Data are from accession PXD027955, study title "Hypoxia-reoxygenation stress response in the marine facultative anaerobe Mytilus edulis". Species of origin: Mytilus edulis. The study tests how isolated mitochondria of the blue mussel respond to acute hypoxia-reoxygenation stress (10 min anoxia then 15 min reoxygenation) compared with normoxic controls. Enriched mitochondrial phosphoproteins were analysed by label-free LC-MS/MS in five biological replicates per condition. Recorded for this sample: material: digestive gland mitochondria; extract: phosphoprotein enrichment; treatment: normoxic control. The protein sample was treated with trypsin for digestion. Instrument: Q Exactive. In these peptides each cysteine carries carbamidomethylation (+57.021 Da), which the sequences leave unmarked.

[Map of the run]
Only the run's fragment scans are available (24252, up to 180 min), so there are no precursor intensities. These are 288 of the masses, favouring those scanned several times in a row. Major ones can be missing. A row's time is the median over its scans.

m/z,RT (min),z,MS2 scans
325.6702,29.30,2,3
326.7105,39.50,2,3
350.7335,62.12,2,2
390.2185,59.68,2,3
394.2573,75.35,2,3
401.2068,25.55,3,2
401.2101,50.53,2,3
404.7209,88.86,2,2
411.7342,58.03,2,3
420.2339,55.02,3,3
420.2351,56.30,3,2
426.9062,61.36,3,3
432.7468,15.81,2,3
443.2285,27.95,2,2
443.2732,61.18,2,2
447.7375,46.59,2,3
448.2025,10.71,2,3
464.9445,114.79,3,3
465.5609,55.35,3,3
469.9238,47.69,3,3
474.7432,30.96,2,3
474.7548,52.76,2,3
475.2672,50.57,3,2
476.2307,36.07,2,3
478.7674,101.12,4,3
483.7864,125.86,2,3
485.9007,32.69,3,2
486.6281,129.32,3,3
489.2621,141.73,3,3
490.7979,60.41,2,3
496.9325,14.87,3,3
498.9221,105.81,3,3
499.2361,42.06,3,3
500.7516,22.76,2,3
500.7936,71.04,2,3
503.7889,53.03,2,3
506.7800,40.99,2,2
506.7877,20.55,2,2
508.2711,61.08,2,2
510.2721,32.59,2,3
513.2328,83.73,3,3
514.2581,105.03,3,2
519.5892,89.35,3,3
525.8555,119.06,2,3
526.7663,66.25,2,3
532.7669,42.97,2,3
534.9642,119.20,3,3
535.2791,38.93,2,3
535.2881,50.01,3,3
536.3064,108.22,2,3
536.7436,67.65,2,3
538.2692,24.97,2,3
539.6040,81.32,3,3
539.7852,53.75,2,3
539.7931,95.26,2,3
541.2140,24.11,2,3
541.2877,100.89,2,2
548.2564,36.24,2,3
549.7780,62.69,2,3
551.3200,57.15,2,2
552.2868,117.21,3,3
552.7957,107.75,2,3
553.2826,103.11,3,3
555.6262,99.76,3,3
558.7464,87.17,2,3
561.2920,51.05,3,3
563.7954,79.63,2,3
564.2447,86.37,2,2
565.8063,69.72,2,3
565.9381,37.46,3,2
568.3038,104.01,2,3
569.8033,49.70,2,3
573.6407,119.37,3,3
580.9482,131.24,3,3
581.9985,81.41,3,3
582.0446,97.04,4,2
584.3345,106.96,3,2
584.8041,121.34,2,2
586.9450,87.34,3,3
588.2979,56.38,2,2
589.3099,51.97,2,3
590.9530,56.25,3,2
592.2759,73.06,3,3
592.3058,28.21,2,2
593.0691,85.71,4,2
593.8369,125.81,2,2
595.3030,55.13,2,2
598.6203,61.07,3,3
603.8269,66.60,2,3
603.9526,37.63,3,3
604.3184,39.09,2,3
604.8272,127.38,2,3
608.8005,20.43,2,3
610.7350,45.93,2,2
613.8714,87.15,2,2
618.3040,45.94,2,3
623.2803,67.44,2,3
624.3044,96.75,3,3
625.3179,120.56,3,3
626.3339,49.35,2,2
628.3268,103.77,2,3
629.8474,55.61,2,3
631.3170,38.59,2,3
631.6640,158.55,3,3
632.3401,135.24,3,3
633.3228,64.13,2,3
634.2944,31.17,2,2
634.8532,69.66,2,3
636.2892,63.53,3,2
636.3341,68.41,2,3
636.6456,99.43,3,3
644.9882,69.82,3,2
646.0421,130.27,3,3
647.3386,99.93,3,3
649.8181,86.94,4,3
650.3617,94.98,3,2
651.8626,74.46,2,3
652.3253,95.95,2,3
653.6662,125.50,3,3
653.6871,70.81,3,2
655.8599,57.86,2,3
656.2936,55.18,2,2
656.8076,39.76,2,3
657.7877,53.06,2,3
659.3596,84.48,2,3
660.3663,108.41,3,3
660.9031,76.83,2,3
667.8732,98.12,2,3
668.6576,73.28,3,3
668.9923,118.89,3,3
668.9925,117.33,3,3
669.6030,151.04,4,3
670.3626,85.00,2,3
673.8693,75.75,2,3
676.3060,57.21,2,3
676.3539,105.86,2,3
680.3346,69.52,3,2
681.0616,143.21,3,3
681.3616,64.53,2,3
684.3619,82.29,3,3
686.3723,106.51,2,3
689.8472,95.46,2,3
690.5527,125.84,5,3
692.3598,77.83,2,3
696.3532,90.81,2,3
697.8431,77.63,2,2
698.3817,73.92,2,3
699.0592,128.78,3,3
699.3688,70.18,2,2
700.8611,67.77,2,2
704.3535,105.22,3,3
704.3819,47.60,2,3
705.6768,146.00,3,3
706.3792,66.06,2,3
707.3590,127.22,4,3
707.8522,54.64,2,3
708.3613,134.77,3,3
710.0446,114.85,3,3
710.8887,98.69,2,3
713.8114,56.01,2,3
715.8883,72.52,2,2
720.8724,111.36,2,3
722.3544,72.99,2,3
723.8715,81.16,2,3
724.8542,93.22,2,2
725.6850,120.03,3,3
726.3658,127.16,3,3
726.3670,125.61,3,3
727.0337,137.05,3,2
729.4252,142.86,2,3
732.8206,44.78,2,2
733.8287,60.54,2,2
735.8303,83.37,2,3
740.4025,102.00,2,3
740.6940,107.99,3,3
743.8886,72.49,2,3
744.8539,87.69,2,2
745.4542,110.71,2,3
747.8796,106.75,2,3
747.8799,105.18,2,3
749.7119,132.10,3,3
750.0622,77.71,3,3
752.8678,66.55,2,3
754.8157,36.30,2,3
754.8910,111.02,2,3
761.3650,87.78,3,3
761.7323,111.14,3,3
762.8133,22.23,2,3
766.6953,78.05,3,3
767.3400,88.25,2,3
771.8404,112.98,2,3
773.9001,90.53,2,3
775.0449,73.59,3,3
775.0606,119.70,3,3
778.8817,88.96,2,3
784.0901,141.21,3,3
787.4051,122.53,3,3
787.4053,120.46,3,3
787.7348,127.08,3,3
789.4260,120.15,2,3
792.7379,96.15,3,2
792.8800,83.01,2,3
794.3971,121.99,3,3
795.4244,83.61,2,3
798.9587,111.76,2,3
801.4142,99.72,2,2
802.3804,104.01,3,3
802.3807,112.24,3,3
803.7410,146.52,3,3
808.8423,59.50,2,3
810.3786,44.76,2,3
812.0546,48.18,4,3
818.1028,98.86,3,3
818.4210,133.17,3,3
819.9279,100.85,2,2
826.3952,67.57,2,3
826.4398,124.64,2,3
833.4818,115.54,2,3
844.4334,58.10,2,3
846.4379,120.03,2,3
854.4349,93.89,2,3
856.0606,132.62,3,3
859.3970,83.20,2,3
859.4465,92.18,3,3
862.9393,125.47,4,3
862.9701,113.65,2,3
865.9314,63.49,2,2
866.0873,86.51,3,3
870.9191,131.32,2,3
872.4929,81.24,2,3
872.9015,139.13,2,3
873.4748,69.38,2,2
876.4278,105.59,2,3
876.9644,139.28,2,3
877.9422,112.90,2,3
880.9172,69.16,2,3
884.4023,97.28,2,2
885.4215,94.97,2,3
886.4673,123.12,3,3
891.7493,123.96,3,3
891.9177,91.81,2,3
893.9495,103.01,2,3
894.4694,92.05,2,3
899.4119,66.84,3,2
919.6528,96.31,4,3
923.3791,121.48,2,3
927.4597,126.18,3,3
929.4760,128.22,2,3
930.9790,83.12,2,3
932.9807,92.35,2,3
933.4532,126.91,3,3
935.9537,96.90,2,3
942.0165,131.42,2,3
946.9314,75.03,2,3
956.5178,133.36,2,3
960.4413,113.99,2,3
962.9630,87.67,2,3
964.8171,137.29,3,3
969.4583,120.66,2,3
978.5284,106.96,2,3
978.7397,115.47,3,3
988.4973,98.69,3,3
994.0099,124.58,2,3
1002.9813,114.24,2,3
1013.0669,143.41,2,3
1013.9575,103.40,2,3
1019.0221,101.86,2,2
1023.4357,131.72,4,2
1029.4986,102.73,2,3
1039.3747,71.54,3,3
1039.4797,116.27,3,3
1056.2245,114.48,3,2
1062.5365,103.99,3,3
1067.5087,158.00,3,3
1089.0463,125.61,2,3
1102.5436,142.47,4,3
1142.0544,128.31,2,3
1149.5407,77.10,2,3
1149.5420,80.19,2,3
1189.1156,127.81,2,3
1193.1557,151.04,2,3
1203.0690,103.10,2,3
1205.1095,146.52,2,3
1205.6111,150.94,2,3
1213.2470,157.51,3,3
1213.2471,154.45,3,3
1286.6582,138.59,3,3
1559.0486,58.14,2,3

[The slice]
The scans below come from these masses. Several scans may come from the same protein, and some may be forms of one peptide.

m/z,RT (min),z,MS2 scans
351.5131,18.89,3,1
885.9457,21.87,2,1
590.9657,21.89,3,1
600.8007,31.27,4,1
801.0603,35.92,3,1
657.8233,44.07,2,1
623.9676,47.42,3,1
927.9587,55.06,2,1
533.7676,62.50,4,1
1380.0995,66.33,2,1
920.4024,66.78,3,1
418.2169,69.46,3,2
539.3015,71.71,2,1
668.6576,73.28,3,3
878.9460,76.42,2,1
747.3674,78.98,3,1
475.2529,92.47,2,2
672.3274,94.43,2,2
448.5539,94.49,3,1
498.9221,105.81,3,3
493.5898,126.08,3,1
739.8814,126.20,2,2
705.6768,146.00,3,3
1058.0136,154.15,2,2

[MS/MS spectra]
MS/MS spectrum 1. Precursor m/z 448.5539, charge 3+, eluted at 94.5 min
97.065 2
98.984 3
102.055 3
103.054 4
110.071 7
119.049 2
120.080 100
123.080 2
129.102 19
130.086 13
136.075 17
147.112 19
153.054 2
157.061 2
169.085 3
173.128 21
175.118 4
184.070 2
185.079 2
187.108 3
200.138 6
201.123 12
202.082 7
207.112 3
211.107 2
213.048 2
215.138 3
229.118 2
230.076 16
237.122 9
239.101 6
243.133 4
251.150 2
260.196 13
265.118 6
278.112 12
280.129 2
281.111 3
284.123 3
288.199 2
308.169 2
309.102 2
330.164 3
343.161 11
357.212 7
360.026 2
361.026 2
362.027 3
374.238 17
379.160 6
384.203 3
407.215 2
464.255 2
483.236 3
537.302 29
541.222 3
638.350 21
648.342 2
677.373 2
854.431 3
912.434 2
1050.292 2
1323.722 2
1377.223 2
Peak identities: imm(F) (120.080), y4 (537.302), y5 (638.350), y1-H2O (129.102), y1 (147.112), imm(Y) (136.075), y3 (374.238), b2 (230.076), y1-NH3 (130.086), y2 (260.196), int YN (278.112), int DL-CO (201.123), b3 (343.161), int TY-CO (237.122), a2 (202.082), y3-NH3 (357.212), int TYN (379.160), int TY (265.118), int LE (243.133), imm(E) (102.055), y7-H2O (854.431), int LE-CO (215.138), y6-H2O²⁺ (384.203), int LES (330.164), b5-H2O (541.222), b2-NH3 (213.048), int DL (229.118)
Candidate: NDLESFTYNLK (99%)
Protein: HSPA5 (MEDL_40066, A0A8S3T5E1)

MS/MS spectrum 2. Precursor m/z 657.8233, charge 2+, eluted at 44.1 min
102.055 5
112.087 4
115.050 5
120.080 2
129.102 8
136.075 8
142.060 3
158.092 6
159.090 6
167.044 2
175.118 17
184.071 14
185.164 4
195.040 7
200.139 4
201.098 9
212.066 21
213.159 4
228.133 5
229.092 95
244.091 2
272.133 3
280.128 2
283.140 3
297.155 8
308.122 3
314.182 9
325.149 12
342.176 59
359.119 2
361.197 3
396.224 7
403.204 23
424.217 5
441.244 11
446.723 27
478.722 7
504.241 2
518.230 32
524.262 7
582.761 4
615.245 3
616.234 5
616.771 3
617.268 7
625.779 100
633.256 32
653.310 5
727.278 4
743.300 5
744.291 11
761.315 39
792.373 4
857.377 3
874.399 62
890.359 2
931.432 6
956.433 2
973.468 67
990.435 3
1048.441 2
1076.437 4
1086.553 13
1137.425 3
Peak identities: b2 (229.092), y8 (973.468), y7 (874.399), b3 (342.176), y6 (761.315), y4 (518.230), y5 (633.256), y3 (403.204), b2-NH3 (212.066), y1 (175.118), y9 (1086.553), b3-NH3 (325.149), y6-NH3 (744.291), b4 (441.244), a3 (314.182), a2 (201.098), y8-NH3²⁺ (478.722), y1-NH3 (158.092), b4-NH3 (424.217), y5-NH3 (616.234), y6-H2O (743.300), int NI (228.133), int NI-CO (200.139), int IV-CO (185.164), int IV (213.159), imm(R-NH3) (112.087), y7-NH3 (857.377), y2-NH3 (272.133), y5-H2O (615.245), y8-NH3 (956.433), int QN[Deamidated]D (359.119), int QN[Deamidated] (244.091)
Candidate: NNIVIQN[Deamidated]DNNR (99%)
Protein: HSPA5 (MEDL_40066, A0A8S3T5E1)

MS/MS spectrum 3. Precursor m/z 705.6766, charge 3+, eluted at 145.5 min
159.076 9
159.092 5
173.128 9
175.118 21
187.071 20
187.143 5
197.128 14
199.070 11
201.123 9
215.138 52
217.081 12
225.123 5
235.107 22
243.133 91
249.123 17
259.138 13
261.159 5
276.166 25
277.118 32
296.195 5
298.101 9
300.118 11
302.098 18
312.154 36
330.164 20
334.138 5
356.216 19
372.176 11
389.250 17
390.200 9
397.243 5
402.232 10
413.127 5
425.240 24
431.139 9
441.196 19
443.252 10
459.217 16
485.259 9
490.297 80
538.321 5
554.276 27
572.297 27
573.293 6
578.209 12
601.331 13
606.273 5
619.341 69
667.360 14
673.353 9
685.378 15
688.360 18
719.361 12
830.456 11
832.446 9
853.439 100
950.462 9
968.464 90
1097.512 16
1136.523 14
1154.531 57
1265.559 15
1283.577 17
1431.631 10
Peak identities: y7 (853.439), b2 (243.133), y8 (968.464), y4 (490.297), y5 (619.341), y10 (1154.531), a2 (215.138), int IES-H2O (312.154), int FE (277.118), b5 (572.297), b5-H2O (554.276), y2 (276.166), int FS (235.107), y1 (175.118), int IES (330.164), int EG (187.071), b3 (356.216), int GED (302.098), y6-H2O (688.360), int FE-CO (249.123), y11 (1283.577), y3 (389.250), y9 (1097.512), b6 (685.378), y11-H2O (1265.559), b6-H2O (667.360), y10-H2O (1136.523), y5-H2O (601.331), y2-NH3 (259.138), int ES (217.081), int ES-H2O (199.070), int EIE (372.176), int IESL (443.252), y8-H2O (950.462), int SL-CO (173.128), b4 (485.259), int EG-CO (159.076), int SL (201.123), int LFE (390.200), int EGED (431.139), b7 (832.446), int LF (261.159), int FEG (334.138), b2-H2O (225.123)
Candidate: IEIESLFEGEDFSETLTR (99%)
Protein: HSPA5 (MEDL_40066, A0A8S3T5E1)

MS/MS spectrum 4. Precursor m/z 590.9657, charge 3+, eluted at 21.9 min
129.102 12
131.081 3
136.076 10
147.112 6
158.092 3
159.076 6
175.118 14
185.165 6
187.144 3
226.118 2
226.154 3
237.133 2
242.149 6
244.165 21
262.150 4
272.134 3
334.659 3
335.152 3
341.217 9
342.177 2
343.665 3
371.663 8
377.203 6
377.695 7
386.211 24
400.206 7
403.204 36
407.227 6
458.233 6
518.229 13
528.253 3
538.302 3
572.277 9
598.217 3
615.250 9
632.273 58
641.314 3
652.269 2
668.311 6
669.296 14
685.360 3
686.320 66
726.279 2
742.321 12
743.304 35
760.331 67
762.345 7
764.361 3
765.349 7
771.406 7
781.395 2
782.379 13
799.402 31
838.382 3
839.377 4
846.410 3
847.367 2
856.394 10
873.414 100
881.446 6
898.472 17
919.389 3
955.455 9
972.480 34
Relative to scan 2, the neutral mass is about 456.24 Da heavier. The peaks in common include scan 2's y1, y3 and y4.
Peak identities: y7 (873.414), y6 (760.331), b7 (686.320), y5 (632.273), y3 (403.204), y6-NH3 (743.304), y8 (972.480), b8 (799.402), b9 (898.472), b7-NH3 (669.296), y1 (175.118), b8-NH3 (782.379), y4 (518.229), y6-H2O (742.321), y7-NH3 (856.394), y5-NH3 (615.250), int VIQ (341.217), b6 (572.277), y8-NH3 (955.455), y6-H2O²⁺ (371.663), b8²⁺ (400.206), a8 (771.406), b5 (458.233), b7-H2O (668.311), b2 (159.076), int IQ (242.149), b9-NH3 (881.446), b7-NH3²⁺ (335.152), y2-NH3 (272.134), b7²⁺ (343.665), a2 (131.081), b7-H2O²⁺ (334.659), y1-NH3 (158.092), int NNI (342.177), b8-H2O (781.395)
Candidate: GTGNKNNIVIQNDNNR (99%)
Protein: HSPA5 (MEDL_40066, A0A8S3T5E1)

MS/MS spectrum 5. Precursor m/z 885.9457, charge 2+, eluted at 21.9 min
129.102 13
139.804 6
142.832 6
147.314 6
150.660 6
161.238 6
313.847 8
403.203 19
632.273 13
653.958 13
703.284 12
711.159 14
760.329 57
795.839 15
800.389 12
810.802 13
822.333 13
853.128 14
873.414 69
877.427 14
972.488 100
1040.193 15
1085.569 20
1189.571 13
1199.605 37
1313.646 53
Same neutral mass as scan 4, at another charge and at about the same time. Recurring here: scan 4's y3, y5, y6, y7 and y8.
Peak identities: y8 (972.488), y7 (873.414), y6 (760.329), y11 (1313.646), y10 (1199.605), y9 (1085.569), y3 (403.203), p-NH3²⁺ (877.427), y5 (632.273)
Candidate: GTGNKNNIVIQNDNNR (99%)
Protein: HSPA5 (MEDL_40066, A0A8S3T5E1)

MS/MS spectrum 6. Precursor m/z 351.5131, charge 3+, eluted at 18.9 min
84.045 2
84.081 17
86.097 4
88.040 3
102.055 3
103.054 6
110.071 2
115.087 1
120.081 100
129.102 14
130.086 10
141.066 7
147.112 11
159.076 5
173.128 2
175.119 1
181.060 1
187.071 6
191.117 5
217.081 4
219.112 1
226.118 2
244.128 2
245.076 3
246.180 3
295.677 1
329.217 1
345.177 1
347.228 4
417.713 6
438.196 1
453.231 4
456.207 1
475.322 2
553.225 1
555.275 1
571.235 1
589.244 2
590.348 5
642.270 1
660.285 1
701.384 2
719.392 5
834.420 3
Peak identities: imm(F) (120.081), imm(K-NH3) (84.081), y1-H2O (129.102), y1 (147.112), y1-NH3 (130.086), int AD (187.071), y7²⁺ (417.713), a2 (191.117), int AD-CO (159.076), y5 (590.348), y6 (719.392), int DE-CO (217.081), y3 (347.228), y8²⁺ (453.231), y7 (834.420), int DE (245.076), y2 (246.180), imm(D) (88.040), imm(E) (102.055), y4 (475.322), int DK (244.128), y6-H2O (701.384), imm(E-H2O) (84.045), b2 (219.112), y5²⁺ (295.677), y3-H2O (329.217), int DKT (345.177)
Candidate: FADEDKTVK (99%)
Protein: HSPA5 (MEDL_40066, A0A8S3T5E1)

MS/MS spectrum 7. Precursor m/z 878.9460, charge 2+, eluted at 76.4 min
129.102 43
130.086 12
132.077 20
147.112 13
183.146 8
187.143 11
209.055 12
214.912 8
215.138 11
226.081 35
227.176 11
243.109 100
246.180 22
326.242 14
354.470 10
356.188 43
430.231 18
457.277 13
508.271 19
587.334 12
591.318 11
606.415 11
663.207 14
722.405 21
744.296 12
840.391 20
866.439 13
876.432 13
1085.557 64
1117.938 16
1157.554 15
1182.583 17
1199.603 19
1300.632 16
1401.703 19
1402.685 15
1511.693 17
Peak identities: b2 (243.109), y9 (1085.557), b3 (356.188), y1-H2O (129.102), b2-NH3 (226.081), y2 (246.180), y6 (722.405), y4 (508.271), y10 (1199.603), y12 (1401.703), y7²⁺ (430.231), b13 (1511.693), y10-NH3 (1182.583), y11 (1300.632), y1 (147.112), y1-NH3 (130.086), int LT-CO (187.143), int LT (215.138)
Candidate: NQLTTNPEHTIFDVK (99%)
Protein: a variant or close relative of HSPA5 (MEDL_40066, A0A8S3T5E1)

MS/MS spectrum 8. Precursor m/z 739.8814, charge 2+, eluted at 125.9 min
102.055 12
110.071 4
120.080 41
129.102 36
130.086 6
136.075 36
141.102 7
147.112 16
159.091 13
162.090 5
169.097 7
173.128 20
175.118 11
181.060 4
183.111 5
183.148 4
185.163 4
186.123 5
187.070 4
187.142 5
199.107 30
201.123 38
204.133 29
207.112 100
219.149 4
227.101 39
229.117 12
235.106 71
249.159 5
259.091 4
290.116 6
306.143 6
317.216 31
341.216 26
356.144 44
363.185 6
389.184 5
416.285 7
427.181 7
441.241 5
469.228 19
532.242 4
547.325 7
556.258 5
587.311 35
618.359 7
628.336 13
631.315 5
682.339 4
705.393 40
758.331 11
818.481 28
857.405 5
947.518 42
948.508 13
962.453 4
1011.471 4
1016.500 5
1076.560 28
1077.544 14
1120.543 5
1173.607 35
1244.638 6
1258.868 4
Peak identities: a2 (207.112), b2 (235.106), int PEE (356.144), y9 (947.518), imm(F) (120.080), y7 (705.393), int PE (227.101), int IS (201.123), y1-H2O (129.102), y11²⁺ (587.311), y11 (1173.607), y3 (317.216), int PE-CO (199.107), y2 (204.133), y10 (1076.560), y8 (818.481), int IS-CO (173.128), int PEEI (469.228), y1 (147.112), imm(E) (102.055), int AP (169.097), y4 (416.285), y5 (547.325), y6 (618.359), int APEE (427.181), int AP-CO (141.102), int SAM (290.116), y12 (1244.638), y1-NH3 (130.086), b3 (306.143), int IS-H2O (183.111), y2-H2O (186.123), int PEEIS (556.258), int SAMV (389.184), b5 (532.242), int EE (259.091)
Candidate: SFAPEEISAMVLGK (99%)
Protein: HSPA5 (MEDL_40066, A0A8S3T5E1)

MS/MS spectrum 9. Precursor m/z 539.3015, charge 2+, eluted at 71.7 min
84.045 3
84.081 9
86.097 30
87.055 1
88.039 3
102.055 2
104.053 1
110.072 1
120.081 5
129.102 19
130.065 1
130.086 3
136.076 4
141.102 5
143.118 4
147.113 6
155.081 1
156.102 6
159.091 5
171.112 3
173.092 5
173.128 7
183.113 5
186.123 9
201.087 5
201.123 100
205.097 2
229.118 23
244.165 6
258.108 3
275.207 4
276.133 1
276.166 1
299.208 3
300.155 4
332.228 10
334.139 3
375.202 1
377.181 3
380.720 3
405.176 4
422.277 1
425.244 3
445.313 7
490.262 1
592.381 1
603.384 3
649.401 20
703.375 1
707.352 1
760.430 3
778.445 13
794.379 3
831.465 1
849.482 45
Peak identities: a2 (201.123), y8 (849.482), imm(L/I) (86.097), b2 (229.118), y6 (649.401), y1-H2O (129.102), y7 (778.445), y3 (332.228), int GK (186.123), imm(K-NH3) (84.081), y4 (445.313), y1 (147.113), int AE (201.087), imm(F) (120.081), int AE-CO (173.092), y2 (275.207), int LG-CO (143.118), b3 (300.155), int AEGF (405.176), imm(E-H2O) (84.045), int LG (171.112), int AEG (258.108), y7-H2O (760.430), y1-NH3 (130.086), a1 (88.039), int LGK (299.208), int EGF (334.139), y8²⁺ (425.244), y7-H2O²⁺ (380.720), imm(E) (102.055), int GF (205.097), y8-H2O (831.465), int GFLG (375.202), y5 (592.381)
Candidate: DIAEGFLGKK (99%)
Protein: HSPA5 (MEDL_40066, A0A8S3T5E1)

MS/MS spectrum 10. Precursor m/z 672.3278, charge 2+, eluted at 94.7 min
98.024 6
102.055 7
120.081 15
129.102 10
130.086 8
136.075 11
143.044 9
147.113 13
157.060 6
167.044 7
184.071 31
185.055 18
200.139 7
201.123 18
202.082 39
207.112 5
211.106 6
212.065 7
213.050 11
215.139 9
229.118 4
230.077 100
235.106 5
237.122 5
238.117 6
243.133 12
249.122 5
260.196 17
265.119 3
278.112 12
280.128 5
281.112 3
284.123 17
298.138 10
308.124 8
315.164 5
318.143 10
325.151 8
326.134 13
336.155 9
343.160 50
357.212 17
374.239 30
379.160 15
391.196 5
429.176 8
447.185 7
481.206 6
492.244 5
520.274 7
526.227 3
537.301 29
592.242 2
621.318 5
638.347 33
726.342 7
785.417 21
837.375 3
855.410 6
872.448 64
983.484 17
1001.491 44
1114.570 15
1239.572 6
Same neutral mass as scan 1, at another charge and at about the same time. Shared peaks include that scan's b2, b3, y1, y2, y3, y4 and y5.
Peak identities: b2 (230.077), y7 (872.448), b3 (343.160), y8 (1001.491), a2 (202.082), y5 (638.347), y3 (374.239), y4 (537.301), y6 (785.417), int DL-CO (201.123), y2 (260.196), y3-NH3 (357.212), y8-H2O (983.484), y9 (1114.570), imm(F) (120.081), int TYN (379.160), y1 (147.113), b3-NH3 (326.134), int LE (243.133), int YN (278.112), b2-NH3 (213.050), imm(Y) (136.075), y1-H2O (129.102), int SFT-H2O (318.143), int SFT (336.155), int LE-CO (215.139), y1-NH3 (130.086), b3-H2O (325.151), y4-NH3 (520.274), imm(E) (102.055), b2-H2O (212.065), y8-H2O²⁺ (492.244), y5-NH3 (621.318), int TY-CO (237.122), int SF-CO (207.112), int SF (235.106), a3 (315.164), int YNL (391.196), int FT (249.122), int DL (229.118), int FTYN (526.227), int TY (265.119)
Candidate: NDLESFTYNLK (99%)
Protein: HSPA5 (MEDL_40066, A0A8S3T5E1)

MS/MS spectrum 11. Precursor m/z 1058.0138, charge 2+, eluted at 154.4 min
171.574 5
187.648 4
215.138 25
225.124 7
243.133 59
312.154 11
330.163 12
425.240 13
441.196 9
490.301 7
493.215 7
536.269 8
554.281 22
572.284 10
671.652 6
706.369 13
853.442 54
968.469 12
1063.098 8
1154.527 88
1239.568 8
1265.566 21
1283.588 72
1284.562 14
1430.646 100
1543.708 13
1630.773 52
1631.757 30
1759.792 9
Same neutral mass as scan 3, at another charge, but 9 min later. Recurring here: scan 3's b2, b5, y4, y7, y8, y10 and y11.
Peak identities: y12 (1430.646), y10 (1154.527), y11 (1283.588), b2 (243.133), y7 (853.442), y14 (1630.773), a2 (215.138), b5-H2O (554.281), y11-H2O (1265.566), y6 (706.369), y13 (1543.708), y8 (968.469), int IES (330.163), int IES-H2O (312.154), b5 (572.284), y15 (1759.792), y4 (490.301), b2-H2O (225.124)
Candidate: IEIESLFEGEDFSETLTR (99%)
Protein: HSPA5 (MEDL_40066, A0A8S3T5E1)

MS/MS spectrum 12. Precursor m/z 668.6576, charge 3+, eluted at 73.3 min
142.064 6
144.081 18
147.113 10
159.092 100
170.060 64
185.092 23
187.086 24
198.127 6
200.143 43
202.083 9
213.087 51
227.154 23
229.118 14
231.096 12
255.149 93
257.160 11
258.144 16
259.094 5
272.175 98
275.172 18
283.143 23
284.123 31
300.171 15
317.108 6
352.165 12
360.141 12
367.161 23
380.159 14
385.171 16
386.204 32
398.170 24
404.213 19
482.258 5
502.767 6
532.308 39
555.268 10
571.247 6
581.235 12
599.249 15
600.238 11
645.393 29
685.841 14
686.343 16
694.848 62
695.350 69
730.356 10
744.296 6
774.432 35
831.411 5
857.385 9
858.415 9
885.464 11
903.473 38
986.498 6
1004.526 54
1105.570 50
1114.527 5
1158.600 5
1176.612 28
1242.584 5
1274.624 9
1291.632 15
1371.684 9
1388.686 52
Peak identities: imm(W) (159.092), a2 (272.175), y12²⁺+i (695.350), y12²⁺ (694.848), y8 (1004.526), y12 (1388.686), int PD (213.087), y9 (1105.570), y4 (532.308), y7 (903.473), y6 (774.432), y3-H2O (386.204), int PDA (284.123), y5 (645.393), y10 (1176.612), int NPDA (398.170), int PD-CO (185.092), y3 (404.213), y2 (275.172), y2-NH3 (258.144), y12-H2O²⁺+i (686.343), int PDAT (385.171), b2 (300.171), b5-NH3 (599.249), y11 (1291.632), int LD (229.118), y12-H2O²⁺ (685.841), int TEE (360.141), int TE (231.096), y7-H2O (885.464), y2-H2O (257.160), y1 (147.113), int SN (202.083), y8²⁺ (502.767), int DSN (317.108), y10-H2O (1158.600), int EE (259.094)
Candidate: WLDSNPDATTEELKEQK (99%)
Protein: HSPA5 (MEDL_40066, A0A8S3T5E1)

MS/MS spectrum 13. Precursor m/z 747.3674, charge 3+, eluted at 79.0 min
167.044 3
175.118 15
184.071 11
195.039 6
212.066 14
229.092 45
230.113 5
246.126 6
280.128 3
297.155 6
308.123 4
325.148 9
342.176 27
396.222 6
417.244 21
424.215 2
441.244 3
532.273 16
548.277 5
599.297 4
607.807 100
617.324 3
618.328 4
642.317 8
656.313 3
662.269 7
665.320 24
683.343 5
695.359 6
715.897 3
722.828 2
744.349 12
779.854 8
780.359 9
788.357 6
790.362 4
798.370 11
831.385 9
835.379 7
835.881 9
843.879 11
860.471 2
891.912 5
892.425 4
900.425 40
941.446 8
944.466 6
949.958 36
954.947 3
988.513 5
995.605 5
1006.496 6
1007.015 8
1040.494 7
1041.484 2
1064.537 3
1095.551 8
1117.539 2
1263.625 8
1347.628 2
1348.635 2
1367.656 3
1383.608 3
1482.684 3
Compared with scan 2, the neutral mass is about 925.45 Da heavier. Recurring here: scan 2's b2, b3, b4 and y1.
Peak identities: y10²⁺ (607.807), b2 (229.092), y15²⁺ (900.425), y16²⁺ (949.958), b3 (342.176), y11²⁺ (665.320), y3 (417.244), y4 (532.273), y1 (175.118), b2-NH3 (212.066), y6 (744.349), y14²⁺ (843.879), y7 (831.385), y13²⁺+i (780.359), b3-NH3 (325.148), y16-NH3²⁺ (941.446), y13²⁺ (779.854), y17²⁺ (1006.496), y8 (944.466), y15-NH3²⁺ (891.912), y10-NH3²⁺ (599.297), b4 (441.244), y11-H2O²⁺ (656.313), b4-NH3 (424.215), y12²⁺ (722.828)
Candidate: NNIVIQNDN[Deamidated]NRLSPDDIER (95%)
Protein: HSPA5 (MEDL_40066, A0A8S3T5E1)

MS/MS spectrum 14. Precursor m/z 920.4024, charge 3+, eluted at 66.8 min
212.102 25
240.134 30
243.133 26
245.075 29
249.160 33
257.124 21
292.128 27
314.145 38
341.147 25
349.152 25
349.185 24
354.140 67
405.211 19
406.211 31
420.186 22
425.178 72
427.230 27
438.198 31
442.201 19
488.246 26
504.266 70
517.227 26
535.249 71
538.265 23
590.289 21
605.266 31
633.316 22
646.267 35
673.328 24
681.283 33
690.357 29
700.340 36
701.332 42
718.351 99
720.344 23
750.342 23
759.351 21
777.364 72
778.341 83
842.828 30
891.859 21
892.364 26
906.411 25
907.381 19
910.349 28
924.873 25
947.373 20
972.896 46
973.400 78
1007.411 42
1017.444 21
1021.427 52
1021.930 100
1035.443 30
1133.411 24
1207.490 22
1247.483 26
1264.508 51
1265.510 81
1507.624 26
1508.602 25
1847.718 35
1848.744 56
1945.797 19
Peak identities: y21²⁺+i (1021.930), b8 (718.351), y20²⁺+i (973.400), y7 (777.364), int PPPGGE (535.249), y4 (504.266), y21²⁺ (1021.427), y12 (1264.508), y20²⁺ (972.896), b8-NH3 (701.332), int QGAG (314.145), b8-H2O (700.340), y19 (1847.718), a2 (249.160), int PPPGG (406.211), int PPGGE (438.198), y9 (1035.443), a8 (690.357), y15 (1507.624), y12-NH3 (1247.483), y2-H2O (243.133), int PGGE (341.147), y8 (906.411), int PGG (212.102), int YQG (349.152), int PPPG (349.185), y6 (720.344), int YQGA (420.186), y11 (1207.490), y5 (633.316), y9-H2O (1017.444), y7-H2O (759.351), int QGA (257.124), b6 (590.289), b3 (405.211)
Candidate: IYQGAGGAPPPGGEGGEGGDEEGSEKDEL (99%)
Protein: HSPA5 (MEDL_40066, A0A8S3T5E1)

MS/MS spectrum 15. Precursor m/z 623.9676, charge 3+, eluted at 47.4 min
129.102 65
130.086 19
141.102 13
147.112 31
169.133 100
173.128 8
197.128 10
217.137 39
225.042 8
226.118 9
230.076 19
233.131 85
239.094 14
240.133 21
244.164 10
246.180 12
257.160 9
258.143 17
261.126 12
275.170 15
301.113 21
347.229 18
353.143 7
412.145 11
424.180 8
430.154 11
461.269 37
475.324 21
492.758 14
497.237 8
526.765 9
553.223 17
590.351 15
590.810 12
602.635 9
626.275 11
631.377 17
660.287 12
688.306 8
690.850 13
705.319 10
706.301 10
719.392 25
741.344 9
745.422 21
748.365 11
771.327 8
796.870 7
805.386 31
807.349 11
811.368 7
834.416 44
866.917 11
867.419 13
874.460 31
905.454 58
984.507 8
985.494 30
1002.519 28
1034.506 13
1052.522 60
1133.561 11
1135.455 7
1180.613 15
Against scan 6, this peptide measures about 817.36 Da heavier. The peaks in common include that scan's y1, y2, y3, y4, y5, y6 and y7.
Peak identities: a2 (233.131), y1-H2O (129.102), y9 (1052.522), y8 (905.454), y7 (834.416), y1 (147.112), y14²⁺ (805.386), y6 (719.392), int NDA (301.113), int EK-H2O (240.133), y4 (475.324), int ND (230.076), y1-NH3 (130.086), y3 (347.229), int EK (258.143), y5 (590.351), y10 (1180.613), y9-H2O (1034.506), y12²⁺ (690.850), b2 (261.126), y2 (246.180), y10²⁺ (590.810), int NDAE (430.154), y13²⁺ (748.365), b6-CH4SO (626.275), b2-CH4SO (197.128), p-CH4SO³⁺ (602.635), y9²⁺ (526.765), b5-CH4SO (497.237), y14-NH3²⁺ (796.870)
Candidate: M[Oxidation]INDAEKFADEDKTVK (99%)
Protein: HSPA5 (MEDL_40066, A0A8S3T5E1)

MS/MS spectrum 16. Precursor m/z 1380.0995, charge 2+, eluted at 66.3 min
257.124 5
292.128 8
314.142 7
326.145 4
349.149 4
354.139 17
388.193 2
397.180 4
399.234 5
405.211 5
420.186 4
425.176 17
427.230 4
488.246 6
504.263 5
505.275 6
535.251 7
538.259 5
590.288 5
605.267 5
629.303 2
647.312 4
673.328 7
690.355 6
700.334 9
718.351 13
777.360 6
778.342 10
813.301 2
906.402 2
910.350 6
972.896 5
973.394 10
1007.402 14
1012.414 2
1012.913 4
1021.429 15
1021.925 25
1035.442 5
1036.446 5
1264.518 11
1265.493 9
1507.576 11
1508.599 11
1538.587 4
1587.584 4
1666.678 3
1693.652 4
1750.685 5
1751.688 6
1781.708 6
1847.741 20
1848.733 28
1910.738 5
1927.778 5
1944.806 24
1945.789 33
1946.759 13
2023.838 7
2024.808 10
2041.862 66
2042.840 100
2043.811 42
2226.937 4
The same neutral mass as scan 14, in a different charge state and at about the same time. Recurring here: that scan's y4, y7, y8, y9, y12, y19, y20²⁺ and y21²⁺.
Peak identities: y21 (2041.862), y19+i (1848.733), y21²⁺+i (1021.925), y20 (1944.806), y19 (1847.741), y21²⁺ (1021.429), b8 (718.351), y15 (1507.576), y12 (1264.518), y21-NH3 (2024.808), y20²⁺+i (973.394), b8-H2O (700.334), int QGAG (314.142), int PPPGGE (535.251), y21-H2O (2023.838), a8 (690.355), y18+i (1751.688), y7 (777.360), y4 (504.263), y20²⁺ (972.896), y20-NH3 (1927.778), b3 (405.211), b6 (590.288), y18 (1750.685), y9+i (1036.446), int QGA (257.124), y9 (1035.442), int YQG (349.149), y17 (1693.652), y24 (2226.937), int YQGA (420.186), b7 (647.312), y21-NH3²⁺ (1012.913), b7-H2O (629.303), y8 (906.402), y21-H2O²⁺ (1012.414), b3-NH3 (388.193)
Candidate: IYQGAGGAPPPGGEGGEGGDEEGSEKDEL (99%)
Protein: HSPA5 (MEDL_40066, A0A8S3T5E1)

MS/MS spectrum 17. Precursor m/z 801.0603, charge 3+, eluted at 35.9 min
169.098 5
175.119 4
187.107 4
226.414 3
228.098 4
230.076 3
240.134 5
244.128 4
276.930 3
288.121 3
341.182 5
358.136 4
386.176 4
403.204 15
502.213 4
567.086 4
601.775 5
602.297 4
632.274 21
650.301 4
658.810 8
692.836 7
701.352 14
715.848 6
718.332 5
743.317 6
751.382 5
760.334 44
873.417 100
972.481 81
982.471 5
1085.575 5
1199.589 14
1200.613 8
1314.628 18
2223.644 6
Against scan 5, the neutral mass is about 630.28 Da heavier. The peaks in common include that scan's y3, y5, y6, y7, y8 and y9.
Peak identities: y7 (873.417), y8 (972.481), y6 (760.334), y5 (632.274), y11 (1314.628), y3 (403.204), b13²⁺ (658.810), y9 (1085.575), b2-H2O (169.098), b3-H2O (240.134), b2 (187.107), b13-NH3²⁺ (650.301), y3-NH3 (386.176), int DK (244.128), b5 (502.213), y1 (175.119), int QND (358.136), int SAE (288.121), int NN[Deamidated] (230.076)
Candidate: VSAEDKGTGNKNN[Deamidated]IVIQNDNNR (55%); VSAEDKGTGNKN[Deamidated]NIVIQNDNNR (35%)
These differ only in where the modification sits.
Protein: HSPA5 (MEDL_40066, A0A8S3T5E1)

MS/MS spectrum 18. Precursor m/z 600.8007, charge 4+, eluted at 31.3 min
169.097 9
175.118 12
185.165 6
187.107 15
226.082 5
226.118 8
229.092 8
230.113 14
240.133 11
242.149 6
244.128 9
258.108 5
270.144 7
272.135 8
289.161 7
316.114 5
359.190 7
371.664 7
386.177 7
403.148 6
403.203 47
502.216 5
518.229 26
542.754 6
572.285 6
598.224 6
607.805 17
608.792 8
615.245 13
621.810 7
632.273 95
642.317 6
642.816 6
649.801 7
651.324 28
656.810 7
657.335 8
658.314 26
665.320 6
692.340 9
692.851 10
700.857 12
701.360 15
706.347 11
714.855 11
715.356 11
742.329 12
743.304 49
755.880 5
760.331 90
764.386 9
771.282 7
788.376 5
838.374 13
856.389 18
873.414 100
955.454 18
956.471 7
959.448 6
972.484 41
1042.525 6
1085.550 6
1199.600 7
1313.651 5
Relative to scan 5, this peptide measures about 629.30 Da heavier. Shared peaks include scan 5's y3, y5, y6, y7, y8, y10 and y11.
Peak identities: y7 (873.414), y5 (632.273), y6 (760.331), y6-NH3 (743.304), y3 (403.203), y8 (972.484), b13²⁺ (658.314), y4 (518.229), y8-NH3 (955.454), y7-NH3 (856.389), b2 (187.107), y5-NH3 (615.245), y1 (175.118), b14²⁺+i (715.356), b14²⁺ (714.855), b3-H2O (240.133), b14-NH3²⁺ (706.347), b2-H2O (169.097), int DK (244.128), b15²⁺ (764.386), int NN (229.092), y11²⁺ (657.335), y2-NH3 (272.135), y6-H2O²⁺ (371.664), y10 (1199.600), y3-NH3 (386.177), b13-NH3²⁺ (649.801), y2 (289.161), int SAED (403.148), int IQ (242.149), b10 (959.448), int AED (316.114), b15-NH3²⁺ (755.880), y11 (1313.651), b8 (788.376), b5 (502.216)
Candidate: VSAEDKGTGNKNNIVIQNDNNR (99%)
Protein: HSPA5 (MEDL_40066, A0A8S3T5E1)

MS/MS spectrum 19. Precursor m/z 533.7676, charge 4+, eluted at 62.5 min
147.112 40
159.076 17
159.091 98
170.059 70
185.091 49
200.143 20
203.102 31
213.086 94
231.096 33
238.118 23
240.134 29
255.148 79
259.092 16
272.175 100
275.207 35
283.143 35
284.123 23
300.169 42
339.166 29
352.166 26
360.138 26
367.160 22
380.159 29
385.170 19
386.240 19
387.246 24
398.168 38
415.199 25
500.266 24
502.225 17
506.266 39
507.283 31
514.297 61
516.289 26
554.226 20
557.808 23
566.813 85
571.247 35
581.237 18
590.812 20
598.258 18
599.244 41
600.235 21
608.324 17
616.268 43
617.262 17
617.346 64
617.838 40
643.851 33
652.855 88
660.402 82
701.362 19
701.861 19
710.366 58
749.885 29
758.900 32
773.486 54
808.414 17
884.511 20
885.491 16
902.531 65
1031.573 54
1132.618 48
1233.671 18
Against scan 12, the neutral mass is about 128.09 Da heavier. Recurring here: scan 12's b2 and y1. Moved by the same mass: scan 12's y4 to 660.402 (y5 here), y5 to 773.486 (y6 here), y6 to 902.531 (y7 here), y7 to 1031.573 (y8 here), y8 to 1132.618 (y9 here).
Peak identities: a2 (272.175), imm(W) (159.091), int PD (213.086), y11²⁺ (652.855), y9²⁺ (566.813), y5 (660.402), y7 (902.531), y4-H2O (514.297), y12²⁺ (710.366), y8 (1031.573), y6 (773.486), int PD-CO (185.091), y9 (1132.618), b5 (616.268), b2 (300.169), b5-NH3 (599.244), y1 (147.112), y13³⁺ (506.266), int NPDA (398.168), y2 (275.207), int TE (231.096), y11-H2O²⁺ (643.851), y13²⁺ (758.900), y8-H2O²⁺ (507.283), int TT (203.102), y13-H2O²⁺ (749.885), y8²⁺ (516.289), int TEE (360.138), b3 (415.199), y6²⁺ (387.246), int PDA (284.123), y9-H2O²⁺ (557.808), y7-H2O (884.511), y12-NH3²⁺ (701.861), int PDAT (385.170), y3-NH3 (386.240), y12-H2O²⁺ (701.362), y10 (1233.671), b5-H2O (598.258), y10-H2O²⁺ (608.324), b4 (502.225), y7-NH3 (885.491), int EE (259.092)
Candidate: WLDSNPDATTEELKEQKK (99%)
Protein: HSPA5 (MEDL_40066, A0A8S3T5E1)

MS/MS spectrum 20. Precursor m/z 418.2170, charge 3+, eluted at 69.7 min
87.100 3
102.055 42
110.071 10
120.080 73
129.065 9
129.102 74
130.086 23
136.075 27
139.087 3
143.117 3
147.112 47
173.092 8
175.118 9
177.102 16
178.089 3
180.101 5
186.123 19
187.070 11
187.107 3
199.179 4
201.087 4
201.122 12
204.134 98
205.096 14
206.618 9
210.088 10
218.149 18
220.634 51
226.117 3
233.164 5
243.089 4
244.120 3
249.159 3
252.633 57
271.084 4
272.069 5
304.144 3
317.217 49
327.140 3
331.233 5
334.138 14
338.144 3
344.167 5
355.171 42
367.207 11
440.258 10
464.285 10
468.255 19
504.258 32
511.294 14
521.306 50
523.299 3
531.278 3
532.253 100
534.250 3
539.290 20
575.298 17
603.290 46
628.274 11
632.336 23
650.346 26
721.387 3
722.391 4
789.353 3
Peak identities: b4 (532.253), y2 (204.134), y1-H2O (129.102), imm(F) (120.080), y5 (521.306), y3 (317.217), y1 (147.112), b5 (603.290), imm(E) (102.055), b3-CH4SO (355.171), a4 (504.258), y6 (650.346), y6-H2O (632.336), y1-NH3 (130.086), b5-CH4SO (539.290), b4-CH4SO (468.255), y2-H2O (186.123), a5 (575.298), int GF-CO (177.102), int GF (205.096), int EGF (334.138), int EG (187.070), b3²⁺ (210.088), y4 (464.285), int AE-CO (173.092), int AE (201.087), y7 (721.387), b2 (304.144), b7 (789.353), y2-NH3 (187.107)
Candidate: M[Oxidation]RDIAEGFLGK (99%)
Protein: HSPA5 (MEDL_40066, A0A8S3T5E1)

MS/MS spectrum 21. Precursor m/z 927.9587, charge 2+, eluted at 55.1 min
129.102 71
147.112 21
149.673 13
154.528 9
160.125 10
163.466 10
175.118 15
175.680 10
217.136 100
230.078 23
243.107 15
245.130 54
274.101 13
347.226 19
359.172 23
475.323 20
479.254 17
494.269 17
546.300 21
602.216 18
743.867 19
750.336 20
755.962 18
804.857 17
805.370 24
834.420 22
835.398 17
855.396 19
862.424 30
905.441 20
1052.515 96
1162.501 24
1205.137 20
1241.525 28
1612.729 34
Peak identities: a2 (217.136), y9 (1052.515), y1-H2O (129.102), b2 (245.130), y14²⁺ (805.370), int ND (230.078), b3 (359.172), y7 (834.420), y1 (147.112), y8 (905.441), y4 (475.323), y3 (347.226), b14²⁺ (804.857)
Candidate: MINDAEKFADEDKTVK picked at isotope +1 (90%)
Protein: HSPA5 (MEDL_40066, A0A8S3T5E1)

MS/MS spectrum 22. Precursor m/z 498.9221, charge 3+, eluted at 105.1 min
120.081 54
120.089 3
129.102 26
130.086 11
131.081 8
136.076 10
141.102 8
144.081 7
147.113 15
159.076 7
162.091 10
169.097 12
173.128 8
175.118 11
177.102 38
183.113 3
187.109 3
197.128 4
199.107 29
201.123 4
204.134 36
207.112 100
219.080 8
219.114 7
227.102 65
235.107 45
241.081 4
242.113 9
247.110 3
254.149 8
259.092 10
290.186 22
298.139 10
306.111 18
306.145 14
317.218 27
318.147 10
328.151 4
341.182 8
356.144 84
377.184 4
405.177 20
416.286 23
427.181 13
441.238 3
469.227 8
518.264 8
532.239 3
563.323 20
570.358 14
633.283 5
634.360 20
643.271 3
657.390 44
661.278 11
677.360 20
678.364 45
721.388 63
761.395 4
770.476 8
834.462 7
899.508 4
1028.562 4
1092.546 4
Relative to scan 8, the neutral mass is about 16.00 Da heavier. The peaks in common include scan 8's b2, b3, b5, y1, y2, y3 and y4. Shifted by that mass: that scan's y5 to 563.323, y6 to 634.360, y7 to 721.388.
Peak identities: a2 (207.112), int PEE (356.144), int PE (227.102), y7 (721.388), imm(F) (120.081), b2 (235.107), y7-CH4SO (657.390), y2 (204.134), int PE-CO (199.107), y3 (317.218), y1-H2O (129.102), y4 (416.286), y6 (634.360), y5 (563.323), int SAM[Oxidation]V (405.177), int SAM[Oxidation] (306.111), y1 (147.113), b3 (306.145), y6-CH4SO (570.358), int APEE (427.181), int AP (169.097), b6 (661.278), y1-NH3 (130.086), int AM[Oxidation]V (318.147), int EE (259.092), int APE (298.139), int PEEI (469.227), int SA-CO (131.081), int AP-CO (141.102), int AM[Oxidation] (219.080), y8-CH4SO (770.476), int IS-CO (173.128), int FA (219.114), int SA (159.076), a6 (633.283), y10-CH4SO (1028.562), int IS (201.123), int EE-H2O (241.081), y2-NH3 (187.109), int IS-H2O (183.113), int M[Oxidation]V (247.110), b6-H2O (643.271), b5 (532.239)
Candidate: SFAPEEISAM[Oxidation]VLGK (99%)
Protein: HSPA5 (MEDL_40066, A0A8S3T5E1)

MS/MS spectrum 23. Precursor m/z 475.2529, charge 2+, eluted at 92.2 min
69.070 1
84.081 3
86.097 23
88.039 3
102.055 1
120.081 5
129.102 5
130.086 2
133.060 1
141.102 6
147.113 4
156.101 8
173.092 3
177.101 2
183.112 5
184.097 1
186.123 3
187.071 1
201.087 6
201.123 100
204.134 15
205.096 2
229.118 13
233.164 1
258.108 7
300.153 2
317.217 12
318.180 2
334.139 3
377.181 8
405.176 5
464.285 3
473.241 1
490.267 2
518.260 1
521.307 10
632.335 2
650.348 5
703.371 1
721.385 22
Compared with scan 9, this peptide measures about 128.10 Da lighter. Shared peaks include scan 9's b2, b3 and y1. Moved by the same mass: scan 9's y3 to 204.134 (y2 here), y4 to 317.217 (y3 here), y5 to 464.285 (y4 here), y6 to 521.307 (y5 here), y7 to 650.348 (y6 here).
Peak identities: a2 (201.123), imm(L/I) (86.097), y7 (721.385), y2 (204.134), b2 (229.118), y3 (317.217), y5 (521.307), int AEG (258.108), int AE (201.087), y1-H2O (129.102), imm(F) (120.081), y6 (650.348), int AEGF (405.176), y1 (147.113), int EGF (334.139), imm(K-NH3) (84.081), a1 (88.039), int AE-CO (173.092), y2-H2O (186.123), y4 (464.285), int GF-CO (177.101), int GF (205.096), y6-H2O (632.335), b3 (300.153), int GFL (318.180), y1-NH3 (130.086), y7-H2O (703.371), int EG (187.071), imm(E) (102.055)
Candidate: DIAEGFLGK (99%)
Protein: HSPA5 (MEDL_40066, A0A8S3T5E1)

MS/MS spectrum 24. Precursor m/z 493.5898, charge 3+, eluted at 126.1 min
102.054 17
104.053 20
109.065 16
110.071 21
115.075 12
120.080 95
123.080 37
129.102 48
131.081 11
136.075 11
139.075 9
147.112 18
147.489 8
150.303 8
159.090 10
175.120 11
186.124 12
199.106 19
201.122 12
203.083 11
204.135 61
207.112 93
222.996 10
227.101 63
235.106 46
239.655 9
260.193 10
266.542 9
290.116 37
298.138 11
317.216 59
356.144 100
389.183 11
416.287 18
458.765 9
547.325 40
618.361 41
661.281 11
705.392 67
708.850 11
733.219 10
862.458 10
Same neutral mass as scan 8, at another charge and at about the same time. The peaks in common include scan 8's b2, y1, y2, y3, y4, y5, y6 and y7.
Peak identities: int PEE (356.144), imm(F) (120.080), a2 (207.112), y7 (705.392), int PE (227.101), y2 (204.135), y3 (317.216), y1-H2O (129.102), b2 (235.106), y6 (618.361), y5 (547.325), int SAM (290.116), imm(M) (104.053), int PE-CO (199.106), y1 (147.112), y4 (416.287), imm(E) (102.054), y2-H2O (186.124), int IS (201.122), b6 (661.281), int APE (298.138), int SAMV (389.183), int AM (203.083)
Candidate: SFAPEEISAMVLGK (99%)
Protein: HSPA5 (MEDL_40066, A0A8S3T5E1)

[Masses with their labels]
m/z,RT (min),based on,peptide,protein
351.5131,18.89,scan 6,FADEDKTVK,HSPA5 (A0A8S3T5E1)
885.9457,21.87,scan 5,GTGNKNNIVIQNDNNR,HSPA5 (A0A8S3T5E1)
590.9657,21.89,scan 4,GTGNKNNIVIQNDNNR,HSPA5 (A0A8S3T5E1)
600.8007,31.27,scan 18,VSAEDKGTGNKNNIVIQNDNNR,HSPA5 (A0A8S3T5E1)
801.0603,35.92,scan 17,VSAEDKGTGNKNN[Deamidated]IVIQNDNNR (site uncertain),HSPA5 (A0A8S3T5E1)
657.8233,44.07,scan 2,NNIVIQN[Deamidated]DNNR,HSPA5 (A0A8S3T5E1)
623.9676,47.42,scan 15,M[Oxidation]INDAEKFADEDKTVK,HSPA5 (A0A8S3T5E1)
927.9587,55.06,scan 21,MINDAEKFADEDKTVK picked at isotope +1,HSPA5 (A0A8S3T5E1)
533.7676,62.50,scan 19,WLDSNPDATTEELKEQKK,HSPA5 (A0A8S3T5E1)
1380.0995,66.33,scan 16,IYQGAGGAPPPGGEGGEGGDEEGSEKDEL,HSPA5 (A0A8S3T5E1)
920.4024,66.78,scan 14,IYQGAGGAPPPGGEGGEGGDEEGSEKDEL,HSPA5 (A0A8S3T5E1)
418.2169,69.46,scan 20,M[Oxidation]RDIAEGFLGK,HSPA5 (A0A8S3T5E1)
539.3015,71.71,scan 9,DIAEGFLGKK,HSPA5 (A0A8S3T5E1)
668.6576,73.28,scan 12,WLDSNPDATTEELKEQK,HSPA5 (A0A8S3T5E1)
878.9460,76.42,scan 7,NQLTTNPEHTIFDVK,a variant or close relative of HSPA5 (A0A8S3T5E1)
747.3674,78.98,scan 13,NNIVIQNDN[Deamidated]NRLSPDDIER,HSPA5 (A0A8S3T5E1)
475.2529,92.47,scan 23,DIAEGFLGK,HSPA5 (A0A8S3T5E1)
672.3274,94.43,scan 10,NDLESFTYNLK,HSPA5 (A0A8S3T5E1)
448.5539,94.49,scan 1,NDLESFTYNLK,HSPA5 (A0A8S3T5E1)
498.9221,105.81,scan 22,SFAPEEISAM[Oxidation]VLGK,HSPA5 (A0A8S3T5E1)
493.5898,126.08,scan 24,SFAPEEISAMVLGK,HSPA5 (A0A8S3T5E1)
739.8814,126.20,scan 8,SFAPEEISAMVLGK,HSPA5 (A0A8S3T5E1)
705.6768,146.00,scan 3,IEIESLFEGEDFSETLTR,HSPA5 (A0A8S3T5E1)
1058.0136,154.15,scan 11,IEIESLFEGEDFSETLTR,HSPA5 (A0A8S3T5E1)

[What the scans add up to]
- Scans 1, 2, 3, 4, 5, 6, 7, 8, 9, 10, 11, 12, 13, 14, 15, 16, 17, 18, 19, 20, 21, 22, 23 and 24: 16 peptides of HSPA5 (MEDL_40066, A0A8S3T5E1) or of its close relatives.